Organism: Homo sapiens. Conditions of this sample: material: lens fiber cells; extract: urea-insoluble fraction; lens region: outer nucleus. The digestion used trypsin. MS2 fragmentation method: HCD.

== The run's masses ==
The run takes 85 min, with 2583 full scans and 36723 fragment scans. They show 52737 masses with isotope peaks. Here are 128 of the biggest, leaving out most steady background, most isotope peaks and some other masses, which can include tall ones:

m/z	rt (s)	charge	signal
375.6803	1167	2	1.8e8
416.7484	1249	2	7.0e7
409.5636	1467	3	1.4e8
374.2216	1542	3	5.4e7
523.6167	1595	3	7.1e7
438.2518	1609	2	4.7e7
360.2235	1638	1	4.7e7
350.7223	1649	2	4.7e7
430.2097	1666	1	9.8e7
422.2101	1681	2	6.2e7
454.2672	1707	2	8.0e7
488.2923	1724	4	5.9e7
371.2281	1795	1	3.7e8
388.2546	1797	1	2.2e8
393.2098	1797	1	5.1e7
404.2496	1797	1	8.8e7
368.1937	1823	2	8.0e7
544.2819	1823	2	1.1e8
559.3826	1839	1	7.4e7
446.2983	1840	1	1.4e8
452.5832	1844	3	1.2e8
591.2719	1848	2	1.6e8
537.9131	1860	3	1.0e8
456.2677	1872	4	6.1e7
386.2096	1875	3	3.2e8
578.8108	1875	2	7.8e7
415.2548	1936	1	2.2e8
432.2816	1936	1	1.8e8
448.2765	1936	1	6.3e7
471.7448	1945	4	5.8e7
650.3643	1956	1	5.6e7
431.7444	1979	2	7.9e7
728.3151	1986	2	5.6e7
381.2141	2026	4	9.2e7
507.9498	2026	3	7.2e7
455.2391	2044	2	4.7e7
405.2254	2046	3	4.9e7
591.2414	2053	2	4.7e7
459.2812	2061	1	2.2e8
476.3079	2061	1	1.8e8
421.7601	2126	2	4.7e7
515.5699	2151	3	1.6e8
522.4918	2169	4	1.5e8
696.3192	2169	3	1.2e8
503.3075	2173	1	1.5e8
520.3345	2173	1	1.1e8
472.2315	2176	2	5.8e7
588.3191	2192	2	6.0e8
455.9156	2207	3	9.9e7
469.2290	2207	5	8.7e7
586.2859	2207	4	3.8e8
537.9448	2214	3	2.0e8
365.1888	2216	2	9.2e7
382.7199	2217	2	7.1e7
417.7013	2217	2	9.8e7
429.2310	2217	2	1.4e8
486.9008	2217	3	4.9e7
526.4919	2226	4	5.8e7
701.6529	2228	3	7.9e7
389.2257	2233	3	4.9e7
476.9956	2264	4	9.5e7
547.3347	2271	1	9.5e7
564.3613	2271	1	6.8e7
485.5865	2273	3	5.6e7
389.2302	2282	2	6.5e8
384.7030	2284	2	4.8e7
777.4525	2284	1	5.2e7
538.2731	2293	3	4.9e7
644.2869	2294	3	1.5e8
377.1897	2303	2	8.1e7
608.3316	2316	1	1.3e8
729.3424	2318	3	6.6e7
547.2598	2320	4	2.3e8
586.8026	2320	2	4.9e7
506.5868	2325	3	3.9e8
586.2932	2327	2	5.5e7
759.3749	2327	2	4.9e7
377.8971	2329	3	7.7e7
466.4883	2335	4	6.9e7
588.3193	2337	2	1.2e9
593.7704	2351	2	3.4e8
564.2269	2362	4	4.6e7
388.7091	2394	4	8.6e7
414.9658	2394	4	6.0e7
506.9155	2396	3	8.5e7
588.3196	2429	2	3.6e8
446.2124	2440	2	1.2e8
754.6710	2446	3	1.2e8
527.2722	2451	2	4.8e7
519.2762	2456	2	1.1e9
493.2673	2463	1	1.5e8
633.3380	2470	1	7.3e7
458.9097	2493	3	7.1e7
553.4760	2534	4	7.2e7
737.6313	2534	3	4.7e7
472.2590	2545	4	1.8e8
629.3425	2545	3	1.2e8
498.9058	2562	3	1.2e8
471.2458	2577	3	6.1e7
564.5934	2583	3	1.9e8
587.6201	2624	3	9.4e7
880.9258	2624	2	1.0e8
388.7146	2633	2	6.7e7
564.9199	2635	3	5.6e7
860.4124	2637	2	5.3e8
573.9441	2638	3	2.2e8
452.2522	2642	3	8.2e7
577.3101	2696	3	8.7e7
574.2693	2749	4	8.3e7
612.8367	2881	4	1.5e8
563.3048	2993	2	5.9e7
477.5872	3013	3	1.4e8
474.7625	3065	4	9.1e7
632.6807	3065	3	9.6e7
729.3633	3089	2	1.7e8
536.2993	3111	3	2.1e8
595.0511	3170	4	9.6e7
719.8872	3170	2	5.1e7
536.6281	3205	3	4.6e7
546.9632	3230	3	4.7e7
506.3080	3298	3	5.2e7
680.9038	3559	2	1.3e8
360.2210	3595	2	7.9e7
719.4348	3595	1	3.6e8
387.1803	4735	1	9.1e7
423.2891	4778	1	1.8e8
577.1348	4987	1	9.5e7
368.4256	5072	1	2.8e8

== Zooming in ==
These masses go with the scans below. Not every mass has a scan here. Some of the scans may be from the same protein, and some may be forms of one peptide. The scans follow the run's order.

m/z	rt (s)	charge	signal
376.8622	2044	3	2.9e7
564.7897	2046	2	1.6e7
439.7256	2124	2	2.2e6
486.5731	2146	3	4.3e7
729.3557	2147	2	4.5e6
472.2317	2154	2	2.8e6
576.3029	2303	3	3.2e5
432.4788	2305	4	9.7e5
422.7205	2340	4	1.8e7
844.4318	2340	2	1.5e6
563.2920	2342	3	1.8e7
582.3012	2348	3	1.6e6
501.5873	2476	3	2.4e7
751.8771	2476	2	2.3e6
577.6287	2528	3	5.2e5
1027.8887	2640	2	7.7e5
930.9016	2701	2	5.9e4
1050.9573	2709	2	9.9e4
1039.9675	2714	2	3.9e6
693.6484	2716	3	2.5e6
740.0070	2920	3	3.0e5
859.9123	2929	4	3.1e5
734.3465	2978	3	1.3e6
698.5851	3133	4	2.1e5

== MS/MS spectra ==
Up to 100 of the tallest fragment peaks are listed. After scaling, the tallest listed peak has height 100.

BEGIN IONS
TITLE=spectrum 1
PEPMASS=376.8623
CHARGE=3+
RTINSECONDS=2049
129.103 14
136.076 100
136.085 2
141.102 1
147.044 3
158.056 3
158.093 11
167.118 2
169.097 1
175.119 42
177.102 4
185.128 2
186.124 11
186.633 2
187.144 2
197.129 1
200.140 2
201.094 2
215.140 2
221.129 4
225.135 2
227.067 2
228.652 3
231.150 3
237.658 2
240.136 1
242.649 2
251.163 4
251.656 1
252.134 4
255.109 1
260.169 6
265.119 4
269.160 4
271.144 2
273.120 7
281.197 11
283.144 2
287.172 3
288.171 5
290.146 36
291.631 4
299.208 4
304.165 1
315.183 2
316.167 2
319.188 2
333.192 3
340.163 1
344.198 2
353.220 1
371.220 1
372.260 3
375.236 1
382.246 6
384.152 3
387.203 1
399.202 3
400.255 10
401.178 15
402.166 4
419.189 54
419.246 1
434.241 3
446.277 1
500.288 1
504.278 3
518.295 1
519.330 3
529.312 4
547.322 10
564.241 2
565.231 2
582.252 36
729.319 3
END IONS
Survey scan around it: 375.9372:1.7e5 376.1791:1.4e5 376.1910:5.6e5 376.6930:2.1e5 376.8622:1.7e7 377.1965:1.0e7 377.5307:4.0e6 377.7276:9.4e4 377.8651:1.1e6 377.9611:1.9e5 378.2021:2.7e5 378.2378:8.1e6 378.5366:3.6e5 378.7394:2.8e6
Candidates:
#1 GKITFYEDR (confidence 0.99)
From: Gamma-crystallin C (CRYGC, P07315) (or a close relative)
Peak labels: y1 = 175.119; y2 = 290.146; y3 = 419.189; y4 = 582.252; y4^2+ = 291.631; y5 = 729.319; b2 = 186.124; b3 = 299.208; b4 = 400.255; b5 = 547.322; y1-NH3 = 158.093; y2-NH3 = 273.120; y3-H2O = 401.178; y3-NH3 = 402.166; y3-H2O^2+ = 201.094; y4-H2O = 564.241; y4-NH3 = 565.231; b2-NH3 = 169.097; b3-H2O = 281.197; b3-H2O^2+ = 141.102; b4-H2O = 382.246; b5-H2O = 529.312; a4 = 372.260; a5 = 519.330; internal IT-CO = 187.144; internal IT-H2O = 197.129; internal IT = 215.140; immonium Y = 136.076

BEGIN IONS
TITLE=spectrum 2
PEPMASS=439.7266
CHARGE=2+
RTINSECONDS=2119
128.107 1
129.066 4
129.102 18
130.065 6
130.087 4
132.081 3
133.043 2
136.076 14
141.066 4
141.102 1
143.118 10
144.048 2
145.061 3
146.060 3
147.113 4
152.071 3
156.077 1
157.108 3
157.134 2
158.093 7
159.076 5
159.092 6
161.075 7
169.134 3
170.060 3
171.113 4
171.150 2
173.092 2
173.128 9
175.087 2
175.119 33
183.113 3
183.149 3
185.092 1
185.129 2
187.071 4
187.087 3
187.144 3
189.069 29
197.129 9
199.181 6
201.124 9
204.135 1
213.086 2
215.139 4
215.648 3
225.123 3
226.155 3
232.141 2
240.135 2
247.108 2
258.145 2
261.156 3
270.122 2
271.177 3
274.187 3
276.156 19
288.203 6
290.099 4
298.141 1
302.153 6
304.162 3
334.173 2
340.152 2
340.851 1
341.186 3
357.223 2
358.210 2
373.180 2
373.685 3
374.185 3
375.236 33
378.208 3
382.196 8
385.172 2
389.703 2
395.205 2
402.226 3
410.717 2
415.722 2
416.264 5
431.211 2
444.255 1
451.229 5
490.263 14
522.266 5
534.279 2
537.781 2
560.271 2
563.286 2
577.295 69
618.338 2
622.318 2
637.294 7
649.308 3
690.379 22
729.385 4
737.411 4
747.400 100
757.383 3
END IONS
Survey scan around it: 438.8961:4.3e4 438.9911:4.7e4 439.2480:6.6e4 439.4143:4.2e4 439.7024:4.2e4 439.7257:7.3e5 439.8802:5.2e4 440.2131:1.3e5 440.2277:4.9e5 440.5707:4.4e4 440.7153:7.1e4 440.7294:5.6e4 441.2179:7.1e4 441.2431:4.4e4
Candidates:
#1 MGLSDSIR (confidence 0.99)
From: Gamma-crystallin C (CRYGC, P07315) (or a close relative)
Peak labels: y1 = 175.119; y2 = 288.203; y3 = 375.236; y4 = 490.263; y5 = 577.295; y6 = 690.379; y7 = 747.400; b2 = 189.069; b3 = 302.153; y1-H2O = 157.108; y1-NH3 = 158.093; y2-NH3 = 271.177; y3-H2O = 357.223; y3-NH3 = 358.210; y5-NH3 = 560.271; y7-H2O = 729.385; a2 = 161.075; parent-NH3^2+ = 431.211; internal GL-CO = 143.118; internal GL = 171.113; internal LS-CO = 173.128; internal LS-H2O = 183.113; internal LS = 201.124; internal GLS-H2O = 240.135; internal GLS = 258.145; internal SDS = 290.099

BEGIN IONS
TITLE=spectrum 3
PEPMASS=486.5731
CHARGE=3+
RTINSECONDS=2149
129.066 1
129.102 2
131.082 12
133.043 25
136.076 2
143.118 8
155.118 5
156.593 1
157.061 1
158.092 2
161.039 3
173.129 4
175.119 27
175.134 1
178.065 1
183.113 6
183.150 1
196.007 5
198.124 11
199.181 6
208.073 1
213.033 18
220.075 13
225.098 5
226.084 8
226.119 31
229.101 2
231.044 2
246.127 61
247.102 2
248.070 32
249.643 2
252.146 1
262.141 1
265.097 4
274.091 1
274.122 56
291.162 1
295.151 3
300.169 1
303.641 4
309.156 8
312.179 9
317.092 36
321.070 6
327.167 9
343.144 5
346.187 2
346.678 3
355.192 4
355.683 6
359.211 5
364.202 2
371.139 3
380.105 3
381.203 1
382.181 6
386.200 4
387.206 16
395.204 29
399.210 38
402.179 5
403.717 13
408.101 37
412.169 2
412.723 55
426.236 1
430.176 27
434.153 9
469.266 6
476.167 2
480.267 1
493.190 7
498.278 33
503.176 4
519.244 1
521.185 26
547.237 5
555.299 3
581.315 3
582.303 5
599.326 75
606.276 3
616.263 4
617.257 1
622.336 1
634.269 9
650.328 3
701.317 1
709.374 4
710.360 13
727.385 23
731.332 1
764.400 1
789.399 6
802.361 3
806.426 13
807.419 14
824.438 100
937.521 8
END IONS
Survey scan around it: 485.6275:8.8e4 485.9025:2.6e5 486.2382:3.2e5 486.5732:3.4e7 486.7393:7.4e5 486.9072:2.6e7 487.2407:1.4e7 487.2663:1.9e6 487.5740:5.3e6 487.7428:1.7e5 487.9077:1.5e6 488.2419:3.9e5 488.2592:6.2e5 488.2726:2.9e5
Candidates:
#1 SC(cam)C(cam)LIPQTVSHR (confidence 0.99)
From: Gamma-crystallin C (CRYGC, P07315)
Peak labels: y1 = 175.119; y2 = 312.179; y2^2+ = 156.593; y3 = 399.210; y4 = 498.278; y4^2+ = 249.643; y5 = 599.326; y5^2+ = 300.169; y6 = 727.385; y7 = 824.438; y7^2+ = 412.723; y8 = 937.521; y8^2+ = 469.266; b2 = 248.070; b3 = 408.101; b4 = 521.185; b5 = 634.269; y1-NH3 = 158.092; y2-NH3 = 295.151; y3-H2O = 381.203; y3-NH3 = 382.181; y4-H2O = 480.267; y5-H2O = 581.315; y5-NH3 = 582.303; y5-H2O^2+ = 291.162; y6-H2O = 709.374; y6-NH3 = 710.360; y6-H2O^2+ = 355.192; y6-NH3^2+ = 355.683; y7-H2O = 806.426; y7-NH3 = 807.419; y7-H2O^2+ = 403.717; b4-H2O = 503.176; b5-H2O = 616.263; a2 = 220.075; a3 = 380.105; a4 = 493.190; a5 = 606.276; internal PQ-CO = 198.124; internal SH = 225.098; internal PQ = 226.119; internal C(cam)L-CO = 246.127; internal C(cam)L = 274.122; internal PQT-H2O = 309.156; internal C(cam)C(cam) = 321.070; internal PQT = 327.167; internal C(cam)LI = 387.206; internal PQTV = 426.236; internal C(cam)C(cam)L = 434.153; internal C(cam)C(cam)LI = 547.237; internal PQTVSH = 650.328; immonium C(cam) = 133.043

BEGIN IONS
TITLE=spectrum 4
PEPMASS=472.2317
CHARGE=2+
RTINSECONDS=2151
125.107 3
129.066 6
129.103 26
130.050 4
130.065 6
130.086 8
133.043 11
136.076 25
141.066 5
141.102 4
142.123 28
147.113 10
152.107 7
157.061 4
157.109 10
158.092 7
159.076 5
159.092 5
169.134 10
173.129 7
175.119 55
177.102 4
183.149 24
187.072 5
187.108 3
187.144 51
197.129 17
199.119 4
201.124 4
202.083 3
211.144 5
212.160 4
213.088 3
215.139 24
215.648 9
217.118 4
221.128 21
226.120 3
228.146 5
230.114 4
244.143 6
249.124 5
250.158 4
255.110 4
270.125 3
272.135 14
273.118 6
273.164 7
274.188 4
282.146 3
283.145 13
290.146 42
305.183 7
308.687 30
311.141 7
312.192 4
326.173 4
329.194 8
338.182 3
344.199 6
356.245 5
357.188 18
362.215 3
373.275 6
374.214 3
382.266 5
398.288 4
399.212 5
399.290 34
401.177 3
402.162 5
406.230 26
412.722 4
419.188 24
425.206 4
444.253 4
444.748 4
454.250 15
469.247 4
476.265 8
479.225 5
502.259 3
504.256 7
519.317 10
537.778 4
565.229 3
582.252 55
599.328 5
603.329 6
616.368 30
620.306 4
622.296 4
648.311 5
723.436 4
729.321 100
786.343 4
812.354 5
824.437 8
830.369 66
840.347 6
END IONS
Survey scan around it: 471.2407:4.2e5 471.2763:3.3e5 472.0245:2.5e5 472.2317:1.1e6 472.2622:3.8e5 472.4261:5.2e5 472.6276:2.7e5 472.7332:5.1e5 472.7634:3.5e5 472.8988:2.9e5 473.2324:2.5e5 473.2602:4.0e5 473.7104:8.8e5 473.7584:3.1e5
Compared with scan 1, the neutral mass is about 185.12 Da lighter. Recurring here: scan 1's y1, y2, y3, y4 and y5. Shifted by that mass: that scan's b4 to 215.139 (b2 here).
Candidates:
#1 ITFYEDR (confidence 0.99)
From: Gamma-crystallin C (CRYGC, P07315) (or a close relative)
Peak labels: y1 = 175.119; y2 = 290.146; y3 = 419.188; y4 = 582.252; y5 = 729.321; y6 = 830.369; b2 = 215.139; y1-H2O = 157.109; y1-NH3 = 158.092; y2-H2O = 272.135; y2-NH3 = 273.118; y3-H2O = 401.177; y3-NH3 = 402.162; y4-NH3 = 565.229; y6-H2O = 812.354; b2-H2O = 197.129; b3-H2O = 344.199; a2 = 187.144; internal TF-CO = 221.128; internal TF = 249.124; internal FY-CO = 283.145; internal FY = 311.141; immonium Y = 136.076

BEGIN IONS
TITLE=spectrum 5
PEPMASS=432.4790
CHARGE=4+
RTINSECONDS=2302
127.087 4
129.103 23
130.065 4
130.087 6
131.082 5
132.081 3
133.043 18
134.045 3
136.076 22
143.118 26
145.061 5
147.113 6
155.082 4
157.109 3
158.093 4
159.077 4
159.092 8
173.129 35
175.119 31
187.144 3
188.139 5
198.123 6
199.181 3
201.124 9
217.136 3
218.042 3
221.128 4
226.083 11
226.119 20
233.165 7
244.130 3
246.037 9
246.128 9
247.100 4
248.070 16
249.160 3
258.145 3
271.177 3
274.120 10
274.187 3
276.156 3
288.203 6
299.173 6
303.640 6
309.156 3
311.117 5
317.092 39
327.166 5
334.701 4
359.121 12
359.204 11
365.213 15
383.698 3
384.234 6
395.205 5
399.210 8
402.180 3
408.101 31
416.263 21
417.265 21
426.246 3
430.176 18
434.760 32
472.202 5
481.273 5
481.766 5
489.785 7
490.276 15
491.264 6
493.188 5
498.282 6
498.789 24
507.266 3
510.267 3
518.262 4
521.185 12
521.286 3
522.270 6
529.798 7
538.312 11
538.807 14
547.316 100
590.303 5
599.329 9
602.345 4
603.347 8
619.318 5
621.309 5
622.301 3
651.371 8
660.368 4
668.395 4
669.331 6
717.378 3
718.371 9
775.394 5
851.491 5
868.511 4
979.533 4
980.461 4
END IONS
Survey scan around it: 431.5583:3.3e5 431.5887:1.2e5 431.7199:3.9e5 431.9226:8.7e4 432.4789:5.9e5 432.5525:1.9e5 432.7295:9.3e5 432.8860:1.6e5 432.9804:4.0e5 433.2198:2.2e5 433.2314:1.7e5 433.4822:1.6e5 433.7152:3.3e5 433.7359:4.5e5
Against scan 3, the neutral mass is about 269.19 Da heavier. The peaks in common include that scan's b2, b3, b4 and y1. Moved by the same mass, divided by the ion's charge: that scan's y3 to 668.395 (y5 here), y4^2+ to 384.234 (y6^2+ here), y5 to 868.511 (y7 here), y5^2+ to 434.760 (y7^2+ here), y7^2+ to 547.316 (y9^2+ here).
Candidates:
#1 SC(cam)C(cam)LIPQTVSHRLR (confidence 0.99)
From: Gamma-crystallin C (CRYGC, P07315)
Peak labels: y1 = 175.119; y2 = 288.203; y5 = 668.395; y5^2+ = 334.701; y6^2+ = 384.234; y7 = 868.511; y7^2+ = 434.760; y8^2+ = 498.789; y9^2+ = 547.316; y9^3+ = 365.213; b2 = 248.070; b3 = 408.101; b4 = 521.185; b13^3+ = 518.262; y1-H2O = 157.109; y1-NH3 = 158.093; y2-NH3 = 271.177; y5-NH3 = 651.371; y7-NH3 = 851.491; y7-NH3^2+ = 426.246; y8-H2O^2+ = 489.785; y8-NH3^2+ = 490.276; y9-H2O^2+ = 538.312; y9-NH3^2+ = 538.807; a4 = 493.188; internal PQT-H2O = 309.156; internal PQT = 327.166; immonium C(cam) = 133.043; immonium C(cam) iso1 = 134.045

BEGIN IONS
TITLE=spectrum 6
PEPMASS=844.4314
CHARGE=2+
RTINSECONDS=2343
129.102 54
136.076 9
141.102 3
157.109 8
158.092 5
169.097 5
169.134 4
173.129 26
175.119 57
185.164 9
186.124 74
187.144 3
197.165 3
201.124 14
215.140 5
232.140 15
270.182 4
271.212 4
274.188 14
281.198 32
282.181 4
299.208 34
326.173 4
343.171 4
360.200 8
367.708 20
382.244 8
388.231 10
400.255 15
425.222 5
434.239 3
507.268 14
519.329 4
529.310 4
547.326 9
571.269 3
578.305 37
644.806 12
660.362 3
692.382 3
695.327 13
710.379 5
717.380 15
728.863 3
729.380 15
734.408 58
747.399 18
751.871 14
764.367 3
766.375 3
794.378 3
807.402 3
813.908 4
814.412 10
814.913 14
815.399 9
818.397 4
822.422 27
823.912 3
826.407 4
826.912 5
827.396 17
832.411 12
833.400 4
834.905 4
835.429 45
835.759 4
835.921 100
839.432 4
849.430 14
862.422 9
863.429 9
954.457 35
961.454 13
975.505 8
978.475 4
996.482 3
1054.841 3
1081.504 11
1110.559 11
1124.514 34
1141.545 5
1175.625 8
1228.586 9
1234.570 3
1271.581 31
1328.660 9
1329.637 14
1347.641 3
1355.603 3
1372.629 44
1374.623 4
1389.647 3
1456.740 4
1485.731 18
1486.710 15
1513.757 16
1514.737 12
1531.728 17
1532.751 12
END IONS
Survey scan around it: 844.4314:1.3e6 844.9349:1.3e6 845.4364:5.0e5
Compared with scan 1, this peptide measures about 559.28 Da heavier. Recurring here: that scan's b2, b3, b4, b5 and y1. Shifted by that mass, divided by the ion's charge: scan 1's y2 to 849.430 (y7 here), y3 to 978.475 (y8 here), y4 to 1141.545 (y9 here), y4^2+ to 571.269 (y9^2+ here).
Candidates:
#1 GKITFYEDRAFQGR (confidence 0.99)
From: Gamma-crystallin C (CRYGC, P07315) (or a close relative)
Peak labels: y1 = 175.119; y2 = 232.140; y3 = 360.200; y4 = 507.268; y5 = 578.305; y6 = 734.408; y7 = 849.430; y7^2+ = 425.222; y8 = 978.475; y9 = 1141.545; y9^2+ = 571.269; y10^2+ = 644.806; y11 = 1389.647; y11^2+ = 695.327; y12^2+ = 751.871; b2 = 186.124; b3 = 299.208; b4 = 400.255; b5 = 547.326; b6 = 710.379; b7 = 839.432; b8 = 954.457; b9 = 1110.559; b11 = 1328.660; b12 = 1456.740; b12^2+ = 728.863; b13 = 1513.757; y1-H2O = 157.109; y1-NH3 = 158.092; y3-NH3 = 343.171; y6-NH3 = 717.380; y7-NH3 = 832.411; y8-NH3 = 961.454; y9-NH3 = 1124.514; y10-NH3 = 1271.581; y11-NH3 = 1372.629; y12-NH3 = 1485.731; y13-NH3^2+ = 807.402; b2-NH3 = 169.097; b3-H2O = 281.198; b3-NH3 = 282.181; b4-H2O = 382.244; b5-H2O = 529.310; b6-H2O = 692.382; a3 = 271.212; a5 = 519.329; parent-H2O^2+ = 835.429; parent-NH3^2+ = 835.921; internal IT-CO = 187.144; internal IT = 215.140; immonium Y = 136.076

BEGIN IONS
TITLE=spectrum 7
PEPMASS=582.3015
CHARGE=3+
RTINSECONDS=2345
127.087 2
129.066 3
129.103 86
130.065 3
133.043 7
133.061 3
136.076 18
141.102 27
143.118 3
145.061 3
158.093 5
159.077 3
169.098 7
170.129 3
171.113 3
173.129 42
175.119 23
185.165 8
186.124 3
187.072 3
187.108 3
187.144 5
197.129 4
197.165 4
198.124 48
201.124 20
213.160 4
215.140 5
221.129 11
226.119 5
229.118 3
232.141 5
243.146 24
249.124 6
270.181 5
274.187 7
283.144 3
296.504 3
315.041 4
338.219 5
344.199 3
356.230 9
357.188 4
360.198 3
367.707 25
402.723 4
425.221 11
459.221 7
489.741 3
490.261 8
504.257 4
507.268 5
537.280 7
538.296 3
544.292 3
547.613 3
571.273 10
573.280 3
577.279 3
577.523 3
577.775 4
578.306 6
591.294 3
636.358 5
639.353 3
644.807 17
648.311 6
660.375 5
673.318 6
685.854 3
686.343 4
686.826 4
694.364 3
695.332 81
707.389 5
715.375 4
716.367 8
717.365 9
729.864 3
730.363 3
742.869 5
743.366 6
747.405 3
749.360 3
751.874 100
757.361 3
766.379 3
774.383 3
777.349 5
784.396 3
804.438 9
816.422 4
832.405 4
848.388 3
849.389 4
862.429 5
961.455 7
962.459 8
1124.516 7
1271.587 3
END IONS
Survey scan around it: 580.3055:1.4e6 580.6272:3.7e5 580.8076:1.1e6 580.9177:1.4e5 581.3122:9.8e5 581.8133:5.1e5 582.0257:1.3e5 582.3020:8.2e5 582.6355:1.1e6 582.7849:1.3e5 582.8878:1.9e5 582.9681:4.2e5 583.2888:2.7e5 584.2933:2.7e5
Candidates:
#1 GK(cam)ITFYEDRAFQGR (confidence 0.45)
#2 (cam)-GKITFYEDRAFQGR (confidence 0.25)
#3 something unlisted (confidence 0.30)
From: Gamma-crystallin C (CRYGC, P07315) (or a close relative), if the peptide is right
Peak labels, taking the likeliest candidate: y1 = 175.119; y2 = 232.141; y3 = 360.198; y4 = 507.268; y5 = 578.306; y6^2+ = 367.707; y7^2+ = 425.221; y8^2+ = 489.741; y9^2+ = 571.273; y10^2+ = 644.807; y11^2+ = 695.332; y12^2+ = 751.874; b2 = 243.146; b3 = 356.230; y1-NH3 = 158.093; y7-NH3 = 832.405; y8-NH3 = 961.455; y9-NH3 = 1124.516; y10-NH3 = 1271.587; y12-H2O^2+ = 742.869; y12-NH3^2+ = 743.366; b2-NH3 = 226.119; b3-H2O = 338.219; internal IT-CO = 187.144; internal IT-H2O = 197.129; internal IT = 215.140; internal TF-CO = 221.129; internal TF = 249.124; immonium Y = 136.076; y8-NH3 iso1 = 962.459

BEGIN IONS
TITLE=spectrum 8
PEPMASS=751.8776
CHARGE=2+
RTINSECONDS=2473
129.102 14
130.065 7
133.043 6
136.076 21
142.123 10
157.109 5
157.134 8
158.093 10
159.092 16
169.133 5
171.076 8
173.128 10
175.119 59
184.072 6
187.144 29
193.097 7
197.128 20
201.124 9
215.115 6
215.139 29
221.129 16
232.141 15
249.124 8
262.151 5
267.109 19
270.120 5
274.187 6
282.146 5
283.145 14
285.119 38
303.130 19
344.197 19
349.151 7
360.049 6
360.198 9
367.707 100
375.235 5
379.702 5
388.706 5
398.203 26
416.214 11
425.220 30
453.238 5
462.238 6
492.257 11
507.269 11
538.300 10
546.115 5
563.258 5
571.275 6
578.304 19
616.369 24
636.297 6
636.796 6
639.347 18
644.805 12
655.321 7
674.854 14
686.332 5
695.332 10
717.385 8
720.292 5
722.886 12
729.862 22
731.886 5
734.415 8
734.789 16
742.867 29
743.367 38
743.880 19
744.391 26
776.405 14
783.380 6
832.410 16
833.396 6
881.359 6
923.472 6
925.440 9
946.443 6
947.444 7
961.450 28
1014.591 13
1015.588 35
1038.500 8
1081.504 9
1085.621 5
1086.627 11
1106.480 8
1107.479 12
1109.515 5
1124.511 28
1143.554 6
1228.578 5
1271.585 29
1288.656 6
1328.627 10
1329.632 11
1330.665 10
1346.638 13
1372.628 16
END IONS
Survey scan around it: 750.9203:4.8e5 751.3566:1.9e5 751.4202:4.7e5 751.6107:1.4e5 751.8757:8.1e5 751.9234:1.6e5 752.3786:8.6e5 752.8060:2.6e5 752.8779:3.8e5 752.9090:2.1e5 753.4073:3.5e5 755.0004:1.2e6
Against scan 6, the neutral mass is about 185.11 Da lighter. Recurring here: that scan's y3, y4, y5, y6, y7^2+, y9^2+, y10^2+ and y11^2+. Shifted by that mass: scan 6's b9 to 925.440 (b7 here), b11 to 1143.554 (b9 here), b13 to 1328.627 (b11 here).
Candidates:
#1 ITFYEDRAFQGR (confidence 0.99)
From: Gamma-crystallin C (CRYGC, P07315) (or a close relative)
Peak labels: y1 = 175.119; y2 = 232.141; y3 = 360.198; y4 = 507.269; y5 = 578.304; y6 = 734.415; y6^2+ = 367.707; y7^2+ = 425.220; y9^2+ = 571.275; y10^2+ = 644.805; y11^2+ = 695.332; b2 = 215.139; b7 = 925.440; b9 = 1143.554; b11 = 1328.627; y1-H2O = 157.109; y1-NH3 = 158.093; y2-NH3 = 215.115; y6-NH3 = 717.385; y7-NH3 = 832.410; y7-H2O^2+ = 416.214; y8-NH3 = 961.450; y9-NH3 = 1124.511; y11-NH3 = 1372.628; y11-H2O^2+ = 686.332; b2-H2O = 197.128; b3-H2O = 344.197; a2 = 187.144; parent-H2O^2+ = 742.867; parent-NH3^2+ = 743.367; internal TF-CO = 221.129; internal TF = 249.124; immonium Y = 136.076; b11 iso1 = 1329.632

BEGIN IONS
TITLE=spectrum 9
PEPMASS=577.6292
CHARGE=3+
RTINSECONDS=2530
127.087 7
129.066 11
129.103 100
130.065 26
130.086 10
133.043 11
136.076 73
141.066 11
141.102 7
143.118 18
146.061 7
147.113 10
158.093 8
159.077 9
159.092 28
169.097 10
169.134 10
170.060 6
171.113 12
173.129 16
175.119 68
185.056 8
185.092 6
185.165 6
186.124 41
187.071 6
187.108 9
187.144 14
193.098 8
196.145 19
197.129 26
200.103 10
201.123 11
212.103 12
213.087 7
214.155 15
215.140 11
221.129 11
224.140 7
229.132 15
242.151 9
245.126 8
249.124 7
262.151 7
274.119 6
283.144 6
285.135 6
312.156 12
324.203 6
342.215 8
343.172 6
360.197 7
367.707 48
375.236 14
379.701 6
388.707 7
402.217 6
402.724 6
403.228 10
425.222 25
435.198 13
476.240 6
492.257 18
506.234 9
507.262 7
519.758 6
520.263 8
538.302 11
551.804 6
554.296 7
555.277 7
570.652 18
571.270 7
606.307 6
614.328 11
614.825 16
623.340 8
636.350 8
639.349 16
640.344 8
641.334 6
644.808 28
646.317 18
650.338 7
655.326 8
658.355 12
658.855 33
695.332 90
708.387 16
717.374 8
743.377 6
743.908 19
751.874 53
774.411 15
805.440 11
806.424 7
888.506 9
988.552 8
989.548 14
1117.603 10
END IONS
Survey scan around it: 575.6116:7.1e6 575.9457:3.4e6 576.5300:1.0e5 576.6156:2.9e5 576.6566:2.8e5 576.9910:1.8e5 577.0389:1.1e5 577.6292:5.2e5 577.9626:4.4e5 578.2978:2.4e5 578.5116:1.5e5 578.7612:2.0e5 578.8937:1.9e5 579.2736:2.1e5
Against scan 6, the neutral mass is about 43.02 Da heavier. The peaks in common include that scan's y1, y3, y4, y7^2+, y9^2+, y10^2+, y11^2+ and y12^2+.
Candidates:
#1 GK(carb)ITFYEDRAFQGR (confidence 0.65)
#2 (carb)-GKITFYEDRAFQGR (confidence 0.20)
#3 something unlisted (confidence 0.15)
From: Gamma-crystallin C (CRYGC, P07315) (or a close relative)
Peak labels, taking the likeliest candidate: y1 = 175.119; y3 = 360.197; y4 = 507.262; y6^2+ = 367.707; y7^2+ = 425.222; y9^2+ = 571.270; y10^2+ = 644.808; y11^2+ = 695.332; y12^2+ = 751.874; b2 = 229.132; b3 = 342.215; y1-NH3 = 158.093; y3-NH3 = 343.172; y6-NH3 = 717.374; b2-NH3 = 212.103; b3-H2O = 324.203; immonium Y = 136.076

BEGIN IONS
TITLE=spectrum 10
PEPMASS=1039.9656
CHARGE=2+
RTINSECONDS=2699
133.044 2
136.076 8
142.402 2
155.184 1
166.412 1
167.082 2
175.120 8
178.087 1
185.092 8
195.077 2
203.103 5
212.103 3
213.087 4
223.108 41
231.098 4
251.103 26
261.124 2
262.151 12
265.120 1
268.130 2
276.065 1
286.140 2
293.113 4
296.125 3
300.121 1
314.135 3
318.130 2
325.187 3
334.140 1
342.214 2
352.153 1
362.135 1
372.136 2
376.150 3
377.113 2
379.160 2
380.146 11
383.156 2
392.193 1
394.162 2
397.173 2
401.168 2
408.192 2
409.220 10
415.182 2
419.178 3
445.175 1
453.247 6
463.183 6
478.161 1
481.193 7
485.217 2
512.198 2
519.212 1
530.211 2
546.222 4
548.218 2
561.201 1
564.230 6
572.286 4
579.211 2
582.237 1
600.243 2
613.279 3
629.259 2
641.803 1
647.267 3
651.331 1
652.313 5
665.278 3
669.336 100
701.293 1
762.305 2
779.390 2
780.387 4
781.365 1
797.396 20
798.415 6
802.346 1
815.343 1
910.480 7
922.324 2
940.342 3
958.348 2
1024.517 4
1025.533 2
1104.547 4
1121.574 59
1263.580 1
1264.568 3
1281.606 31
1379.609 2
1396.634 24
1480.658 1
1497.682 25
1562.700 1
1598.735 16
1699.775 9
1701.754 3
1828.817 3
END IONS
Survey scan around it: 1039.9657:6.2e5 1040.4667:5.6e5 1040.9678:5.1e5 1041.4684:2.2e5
Candidates:
#1 SYETTTDC(cam)PNLQPYFSR (confidence 0.99)
From: Gamma-crystallin C (CRYGC, P07315)
Peak labels: y1 = 175.120; y2 = 262.151; y3 = 409.220; y4 = 572.286; y5 = 669.336; y6 = 797.396; y7 = 910.480; y8 = 1024.517; y9 = 1121.574; y10 = 1281.606; y11 = 1396.634; y12 = 1497.682; y13 = 1598.735; y14 = 1699.775; y15 = 1828.817; b2 = 251.103; b3 = 380.146; b4 = 481.193; b5 = 582.237; b8 = 958.348; y3-NH3 = 392.193; y5-H2O = 651.331; y5-NH3 = 652.313; y6-H2O = 779.390; y9-NH3 = 1104.547; y11-NH3 = 1379.609; y12-NH3 = 1480.658; b3-H2O = 362.135; b4-H2O = 463.183; b5-H2O = 564.230; b6-H2O = 665.278; b8-H2O = 940.342; a2 = 223.108; a3 = 352.153; internal TT-H2O = 185.092; internal TT = 203.103; internal PN = 212.103; internal ET-H2O = 213.087; internal ET = 231.098; internal PY = 261.124; internal YE-CO = 265.120; internal DC(cam) = 276.065; internal YE = 293.113; internal TTD-H2O = 300.121; internal TTD = 318.130; internal PNL = 325.187; internal C(cam)PN = 372.136; internal YET-H2O = 376.150; internal TDC(cam) = 377.113; internal YET = 394.162; internal PYF = 408.192; internal TTTD = 419.178; internal PNLQ = 453.247; internal TTDC(cam) = 478.161; internal C(cam)PNL = 485.217; immonium C(cam) = 133.044; immonium Y = 136.076

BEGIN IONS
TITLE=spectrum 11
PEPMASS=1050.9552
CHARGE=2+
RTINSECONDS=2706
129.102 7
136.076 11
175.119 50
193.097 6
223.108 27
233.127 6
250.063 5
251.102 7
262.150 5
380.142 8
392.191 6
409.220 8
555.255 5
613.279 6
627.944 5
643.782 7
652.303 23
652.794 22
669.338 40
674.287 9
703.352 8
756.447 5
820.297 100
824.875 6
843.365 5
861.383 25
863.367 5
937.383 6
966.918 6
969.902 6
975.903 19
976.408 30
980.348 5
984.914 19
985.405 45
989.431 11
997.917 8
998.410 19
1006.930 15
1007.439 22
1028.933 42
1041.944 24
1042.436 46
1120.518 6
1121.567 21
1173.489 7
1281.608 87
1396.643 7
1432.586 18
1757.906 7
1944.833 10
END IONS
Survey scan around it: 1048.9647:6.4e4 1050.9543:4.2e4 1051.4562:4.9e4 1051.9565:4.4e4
Candidates: no reliable match

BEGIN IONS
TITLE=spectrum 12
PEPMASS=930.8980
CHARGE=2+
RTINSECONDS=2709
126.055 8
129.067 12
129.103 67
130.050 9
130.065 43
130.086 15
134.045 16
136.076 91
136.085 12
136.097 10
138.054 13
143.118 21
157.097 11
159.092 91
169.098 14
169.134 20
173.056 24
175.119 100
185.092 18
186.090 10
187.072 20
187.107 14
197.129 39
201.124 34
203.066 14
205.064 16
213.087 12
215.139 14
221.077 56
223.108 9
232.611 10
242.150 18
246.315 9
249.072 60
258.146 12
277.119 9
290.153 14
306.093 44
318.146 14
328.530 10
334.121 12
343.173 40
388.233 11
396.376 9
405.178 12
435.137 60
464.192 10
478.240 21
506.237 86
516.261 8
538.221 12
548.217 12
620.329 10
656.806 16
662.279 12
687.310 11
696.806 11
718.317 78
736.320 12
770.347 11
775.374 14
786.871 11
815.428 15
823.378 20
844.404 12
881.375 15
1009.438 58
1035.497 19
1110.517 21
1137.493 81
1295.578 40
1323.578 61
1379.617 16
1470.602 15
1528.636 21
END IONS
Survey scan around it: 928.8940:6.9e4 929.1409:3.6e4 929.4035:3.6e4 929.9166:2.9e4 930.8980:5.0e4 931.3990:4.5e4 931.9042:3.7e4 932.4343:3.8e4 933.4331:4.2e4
Candidates:
#1 RGEYPDYQQWM(ox)GLSD (confidence 0.99)
From: Gamma-crystallin C (CRYGC, P07315) (or a close relative)
Peak labels: y1 = 134.045; y2 = 221.077; y5 = 538.221; b3 = 343.173; b4 = 506.237; b6 = 718.317; b7 = 881.375; b8 = 1009.438; b9 = 1137.493; b10 = 1323.578; b11 = 1470.602; y2-H2O = 203.066; a4 = 478.240; a10 = 1295.578; internal GLS = 258.146; internal M(ox)GL = 318.146; internal M(ox)GLS = 405.178; immonium Y = 136.076; immonium W = 159.092

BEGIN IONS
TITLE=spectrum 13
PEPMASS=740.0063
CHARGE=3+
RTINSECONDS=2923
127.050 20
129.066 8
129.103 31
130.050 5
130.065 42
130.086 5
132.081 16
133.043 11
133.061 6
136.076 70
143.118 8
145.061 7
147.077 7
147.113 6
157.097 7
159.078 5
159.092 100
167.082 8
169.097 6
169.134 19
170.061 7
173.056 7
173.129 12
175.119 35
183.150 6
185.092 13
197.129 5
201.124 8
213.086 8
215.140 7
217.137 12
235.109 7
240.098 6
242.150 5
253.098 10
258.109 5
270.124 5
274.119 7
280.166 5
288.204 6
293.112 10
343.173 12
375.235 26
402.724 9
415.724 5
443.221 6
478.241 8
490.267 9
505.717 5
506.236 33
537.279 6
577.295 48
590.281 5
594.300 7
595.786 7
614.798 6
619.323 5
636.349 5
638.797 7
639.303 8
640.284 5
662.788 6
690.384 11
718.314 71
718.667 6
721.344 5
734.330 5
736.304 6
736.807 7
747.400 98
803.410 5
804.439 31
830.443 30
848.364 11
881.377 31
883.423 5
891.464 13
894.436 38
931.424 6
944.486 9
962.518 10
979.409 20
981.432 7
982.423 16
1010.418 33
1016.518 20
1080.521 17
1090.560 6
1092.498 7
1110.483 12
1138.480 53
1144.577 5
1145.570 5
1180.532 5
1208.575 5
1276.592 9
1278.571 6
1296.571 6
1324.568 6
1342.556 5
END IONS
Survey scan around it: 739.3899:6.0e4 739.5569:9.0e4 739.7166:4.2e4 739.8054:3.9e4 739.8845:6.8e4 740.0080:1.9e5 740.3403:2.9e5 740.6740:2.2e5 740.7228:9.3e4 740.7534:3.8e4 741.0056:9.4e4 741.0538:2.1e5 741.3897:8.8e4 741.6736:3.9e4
Relative to scan 12, this peptide measures about 357.22 Da heavier. The peaks in common include scan 12's b3, b4, b6 and b7.
Candidates:
#1 RGEYPDYQ(deam)QWM(ox)GLSDSIR (confidence 0.99)
From: Gamma-crystallin C (CRYGC, P07315) (or a close relative)
Peak labels: y1 = 175.119; y2 = 288.204; y3 = 375.235; y4 = 490.267; y5 = 577.295; y6 = 690.384; y7 = 747.400; y8 = 894.436; y9 = 1080.521; y10 = 1208.575; b3 = 343.173; b4 = 506.236; b6 = 718.314; b7 = 881.377; b8 = 1010.418; b8^2+ = 505.717; b9 = 1138.480; b10 = 1324.568; b10^2+ = 662.788; b11^2+ = 736.304; y8-CH4SO = 830.443; y9-CH4SO = 1016.518; y10-CH4SO = 1144.577; y10-H2O^2+ = 595.786; y14-NH3^2+ = 848.364; a4 = 478.241; a8 = 982.423; a9 = 1110.483; a10 = 1296.571; parent-CH4SO^3+ = 718.667; parent-NH3^3+ = 734.330; internal LS-CO = 173.129; internal PD-CO = 185.092; internal LS = 201.124; internal PD = 213.086; internal Q(deam)Q = 258.109; internal EY = 293.112; immonium Y = 136.076; immonium W = 159.092; b11^2+ iso1 = 736.807

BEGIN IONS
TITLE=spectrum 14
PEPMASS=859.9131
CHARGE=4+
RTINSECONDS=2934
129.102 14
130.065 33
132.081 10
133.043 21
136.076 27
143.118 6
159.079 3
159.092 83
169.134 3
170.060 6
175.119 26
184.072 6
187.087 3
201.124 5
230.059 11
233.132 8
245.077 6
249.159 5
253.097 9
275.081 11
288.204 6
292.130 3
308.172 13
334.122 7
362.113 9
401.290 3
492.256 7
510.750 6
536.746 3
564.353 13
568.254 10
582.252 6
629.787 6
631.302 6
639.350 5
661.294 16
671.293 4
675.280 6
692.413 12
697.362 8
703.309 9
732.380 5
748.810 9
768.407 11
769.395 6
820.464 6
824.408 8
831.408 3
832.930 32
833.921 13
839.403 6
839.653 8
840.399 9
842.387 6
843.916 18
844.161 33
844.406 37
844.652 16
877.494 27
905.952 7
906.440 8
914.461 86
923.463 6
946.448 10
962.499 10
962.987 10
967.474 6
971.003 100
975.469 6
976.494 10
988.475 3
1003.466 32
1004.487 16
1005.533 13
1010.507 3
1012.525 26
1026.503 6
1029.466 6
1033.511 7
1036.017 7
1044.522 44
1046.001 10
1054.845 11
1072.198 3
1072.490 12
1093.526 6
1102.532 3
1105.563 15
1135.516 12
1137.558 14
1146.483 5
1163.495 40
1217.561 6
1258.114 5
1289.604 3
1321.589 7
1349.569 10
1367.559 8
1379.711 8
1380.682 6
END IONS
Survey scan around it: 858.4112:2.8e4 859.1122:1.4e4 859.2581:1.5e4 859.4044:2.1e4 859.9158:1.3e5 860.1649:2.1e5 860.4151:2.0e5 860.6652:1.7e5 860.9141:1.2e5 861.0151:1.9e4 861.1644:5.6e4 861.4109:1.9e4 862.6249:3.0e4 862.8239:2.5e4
Candidates:
#1 C(cam)NSIRVESGC(cam)WM(ox)LYERPNYQGQQYLLR (confidence 0.99)
From: Gamma-crystallin C (CRYGC, P07315)
Peak labels: y1 = 175.119; y2 = 288.204; y3 = 401.290; y4 = 564.353; y5 = 692.413; y6 = 820.464; y7 = 877.494; y11 = 1379.711; y12^2+ = 768.407; y13^2+ = 832.930; y14^2+ = 914.461; y15^2+ = 971.003; y16^2+ = 1044.522; y17^2+ = 1137.558; y18^2+ = 1217.561; y20^2+ = 1289.604; y25^3+ = 1054.845; b2 = 275.081; b3 = 362.113; b5 = 631.302; b8 = 946.448; b9 = 1003.466; b10 = 1163.495; b10^2+ = 582.252; b11 = 1349.569; b12^2+ = 748.810; b16^2+ = 1029.466; y13-NH3^2+ = 824.408; y14-NH3^2+ = 905.952; y15-NH3^2+ = 962.499; y16-CH4SO^2+ = 1012.525; y16-NH3^2+ = 1036.017; y17-CH4SO^2+ = 1105.563; b7-NH3 = 842.387; b10-NH3 = 1146.483; a1 = 133.043; a3 = 334.122; a9 = 975.469; internal SI = 201.124; internal YQ = 292.130; immonium Y = 136.076; immonium W = 159.092

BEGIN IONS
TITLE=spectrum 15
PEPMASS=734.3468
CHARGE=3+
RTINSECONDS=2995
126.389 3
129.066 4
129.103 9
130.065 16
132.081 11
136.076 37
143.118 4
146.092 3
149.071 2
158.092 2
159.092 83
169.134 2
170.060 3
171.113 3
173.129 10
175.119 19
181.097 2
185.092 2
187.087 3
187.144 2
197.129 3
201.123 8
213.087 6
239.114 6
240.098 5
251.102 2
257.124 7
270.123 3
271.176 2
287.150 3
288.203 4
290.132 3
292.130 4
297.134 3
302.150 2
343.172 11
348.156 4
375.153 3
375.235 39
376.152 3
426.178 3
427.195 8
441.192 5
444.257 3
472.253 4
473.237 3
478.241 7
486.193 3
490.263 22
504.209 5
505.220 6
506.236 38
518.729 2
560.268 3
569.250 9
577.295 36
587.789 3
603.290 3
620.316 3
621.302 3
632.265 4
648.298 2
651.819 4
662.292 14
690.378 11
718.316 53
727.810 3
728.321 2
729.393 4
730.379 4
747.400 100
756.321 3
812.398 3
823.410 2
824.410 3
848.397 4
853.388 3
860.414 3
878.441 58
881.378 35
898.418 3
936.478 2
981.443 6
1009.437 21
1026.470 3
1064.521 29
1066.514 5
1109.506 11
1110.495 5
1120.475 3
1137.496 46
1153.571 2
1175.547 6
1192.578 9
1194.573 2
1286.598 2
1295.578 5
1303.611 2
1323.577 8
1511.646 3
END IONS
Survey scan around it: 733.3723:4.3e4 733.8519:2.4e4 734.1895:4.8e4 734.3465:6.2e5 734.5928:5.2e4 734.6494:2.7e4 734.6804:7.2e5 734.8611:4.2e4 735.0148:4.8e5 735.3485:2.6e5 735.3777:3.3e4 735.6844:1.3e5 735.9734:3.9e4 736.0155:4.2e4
Against scan 2, the neutral mass is about 1322.58 Da heavier. Recurring here: scan 2's y1, y2, y3, y4, y5, y6 and y7. Moved by the same mass: scan 2's b2 to 1511.646 (b12 here).
Candidates:
#1 RGEYPDYQQWMGLSDSIR (confidence 0.99)
From: Gamma-crystallin C (CRYGC, P07315) (or a close relative)
Peak labels: y1 = 175.119; y2 = 288.203; y3 = 375.235; y4 = 490.263; y5 = 577.295; y6 = 690.378; y7 = 747.400; y8 = 878.441; y9 = 1064.521; y10 = 1192.578; y14^2+ = 848.397; b3 = 343.172; b4 = 506.236; b5 = 603.290; b5^2+ = 302.150; b6 = 718.316; b7 = 881.378; b7^2+ = 441.192; b8 = 1009.437; b8^2+ = 505.220; b9 = 1137.496; b9^2+ = 569.250; b10 = 1323.577; b10^2+ = 662.292; b11^2+ = 727.810; b12 = 1511.646; b12^2+ = 756.321; y1-NH3 = 158.092; y2-NH3 = 271.176; y4-H2O = 472.253; y4-NH3 = 473.237; y5-NH3 = 560.268; y7-H2O = 729.393; y7-NH3 = 730.379; y10-NH3 = 1175.547; y10-H2O^2+ = 587.789; y11-NH3 = 1303.611; y11-H2O^2+ = 651.819; b9-NH3 = 1120.475; a4 = 478.241; a7 = 853.388; a8 = 981.443; a9 = 1109.506; a10 = 1295.578; internal GL-CO = 143.118; internal GL = 171.113; internal LS-CO = 173.129; internal PD-CO = 185.092; internal LS = 201.123; internal PD = 213.087; internal QQ = 257.124; internal YQ = 292.130; internal YPD = 376.152; internal PDYQ = 504.209; internal PDYQQ = 632.265; immonium Y = 136.076; immonium W = 159.092

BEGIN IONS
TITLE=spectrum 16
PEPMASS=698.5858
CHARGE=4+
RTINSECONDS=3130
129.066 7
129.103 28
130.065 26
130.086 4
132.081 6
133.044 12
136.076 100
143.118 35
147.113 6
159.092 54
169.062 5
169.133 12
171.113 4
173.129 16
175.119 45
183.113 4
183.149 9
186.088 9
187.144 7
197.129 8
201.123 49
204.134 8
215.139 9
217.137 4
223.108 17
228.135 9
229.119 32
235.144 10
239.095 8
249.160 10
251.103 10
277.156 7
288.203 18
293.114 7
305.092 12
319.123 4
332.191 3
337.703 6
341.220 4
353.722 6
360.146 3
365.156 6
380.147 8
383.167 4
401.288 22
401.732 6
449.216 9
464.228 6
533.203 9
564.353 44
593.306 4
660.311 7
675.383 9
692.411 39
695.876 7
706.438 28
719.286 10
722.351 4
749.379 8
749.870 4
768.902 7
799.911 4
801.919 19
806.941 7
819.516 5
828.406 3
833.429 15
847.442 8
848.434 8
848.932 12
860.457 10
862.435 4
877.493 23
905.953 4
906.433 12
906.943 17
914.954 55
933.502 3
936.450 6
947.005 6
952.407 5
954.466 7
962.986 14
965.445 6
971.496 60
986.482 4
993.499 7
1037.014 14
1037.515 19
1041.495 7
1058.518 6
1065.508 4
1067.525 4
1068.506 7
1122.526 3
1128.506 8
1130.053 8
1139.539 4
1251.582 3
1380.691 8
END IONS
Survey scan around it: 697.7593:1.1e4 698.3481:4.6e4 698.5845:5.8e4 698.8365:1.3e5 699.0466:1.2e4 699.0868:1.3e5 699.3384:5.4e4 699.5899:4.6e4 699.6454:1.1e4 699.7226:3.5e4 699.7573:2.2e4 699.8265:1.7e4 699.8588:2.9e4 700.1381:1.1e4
Compared with scan 14, the neutral mass is about 645.31 Da lighter. Recurring here: scan 14's y1, y2, y3, y4, y5 and y7.
Candidates:
#1 VESGC(cam)WMLYERPN(deam)YQGQQYLLR (confidence 0.60)
#2 VESGC(cam)WMLYERPNYQ(deam)GQQYLLR (confidence 0.40)
From: Gamma-crystallin C (CRYGC, P07315)
Peak labels, taking the likeliest candidate: y1 = 175.119; y2 = 288.203; y3 = 401.288; y4 = 564.353; y5 = 692.411; y7 = 877.493; y11 = 1380.691; y12^2+ = 768.902; y13^2+ = 833.429; y14^2+ = 914.954; y15^2+ = 971.496; y16^2+ = 1037.014; y17^2+ = 1130.053; b2 = 229.119; b5 = 533.203; b6 = 719.286; y5-NH3 = 675.383; y7-NH3 = 860.457; y14-H2O^2+ = 905.953; y14-NH3^2+ = 906.433; y15-NH3^2+ = 962.986; a2 = 201.123; internal QG = 186.088; internal LY-CO = 249.160; internal LY = 277.156; internal YE = 293.114; internal SGC(cam) = 305.092; internal YER = 449.216; immonium C(cam) = 133.044; immonium Y = 136.076; immonium W = 159.092; y14-NH3^2+ iso1 = 906.943; y16^2+ iso1 = 1037.515

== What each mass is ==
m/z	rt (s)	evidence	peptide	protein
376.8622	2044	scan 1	GKITFYEDR	CRYGC (or a close relative)
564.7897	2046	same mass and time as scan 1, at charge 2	GKITFYEDR	CRYGC (or a close relative)
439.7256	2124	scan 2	MGLSDSIR	CRYGC (or a close relative)
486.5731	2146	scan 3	SC(cam)C(cam)LIPQTVSHR	CRYGC
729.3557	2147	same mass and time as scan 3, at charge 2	SC(cam)C(cam)LIPQTVSHR	CRYGC
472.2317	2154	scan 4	ITFYEDR	CRYGC (or a close relative)
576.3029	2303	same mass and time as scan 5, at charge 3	SC(cam)C(cam)LIPQTVSHRLR	CRYGC
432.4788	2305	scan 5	SC(cam)C(cam)LIPQTVSHRLR	CRYGC
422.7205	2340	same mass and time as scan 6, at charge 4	GKITFYEDRAFQGR	CRYGC (or a close relative)
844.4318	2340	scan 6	GKITFYEDRAFQGR	CRYGC (or a close relative)
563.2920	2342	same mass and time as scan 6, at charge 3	GKITFYEDRAFQGR	CRYGC (or a close relative)
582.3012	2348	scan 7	GK(cam)ITFYEDRAFQGR (only a guess)	CRYGC (or a close relative), if the peptide is right
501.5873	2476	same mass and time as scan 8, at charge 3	ITFYEDRAFQGR	CRYGC (or a close relative)
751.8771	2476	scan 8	ITFYEDRAFQGR	CRYGC (or a close relative)
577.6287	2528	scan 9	GK(carb)ITFYEDRAFQGR (site uncertain)	CRYGC (or a close relative)
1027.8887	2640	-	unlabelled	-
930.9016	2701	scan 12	RGEYPDYQQWM(ox)GLSD	CRYGC (or a close relative)
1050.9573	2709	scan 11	unlabelled	-
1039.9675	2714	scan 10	SYETTTDC(cam)PNLQPYFSR	CRYGC
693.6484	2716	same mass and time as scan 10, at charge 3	SYETTTDC(cam)PNLQPYFSR	CRYGC
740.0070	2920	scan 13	RGEYPDYQ(deam)QWM(ox)GLSDSIR	CRYGC (or a close relative)
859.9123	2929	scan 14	C(cam)NSIRVESGC(cam)WM(ox)LYERPNYQGQQYLLR	CRYGC
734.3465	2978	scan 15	RGEYPDYQQWMGLSDSIR	CRYGC (or a close relative)
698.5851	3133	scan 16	VESGC(cam)WMLYERPN(deam)YQGQQYLLR (site uncertain)	CRYGC

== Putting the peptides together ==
- Scans 1, 2, 3, 4, 5, 6, 8, 9, 10, 12, 13, 14, 15 and 16: 12 peptides of Gamma-crystallin C (CRYGC, P07315). These scans cover residues 2-91 of its 174 residues. 7 of the peptides could also come from a close relative. Scan 7 may belong here too.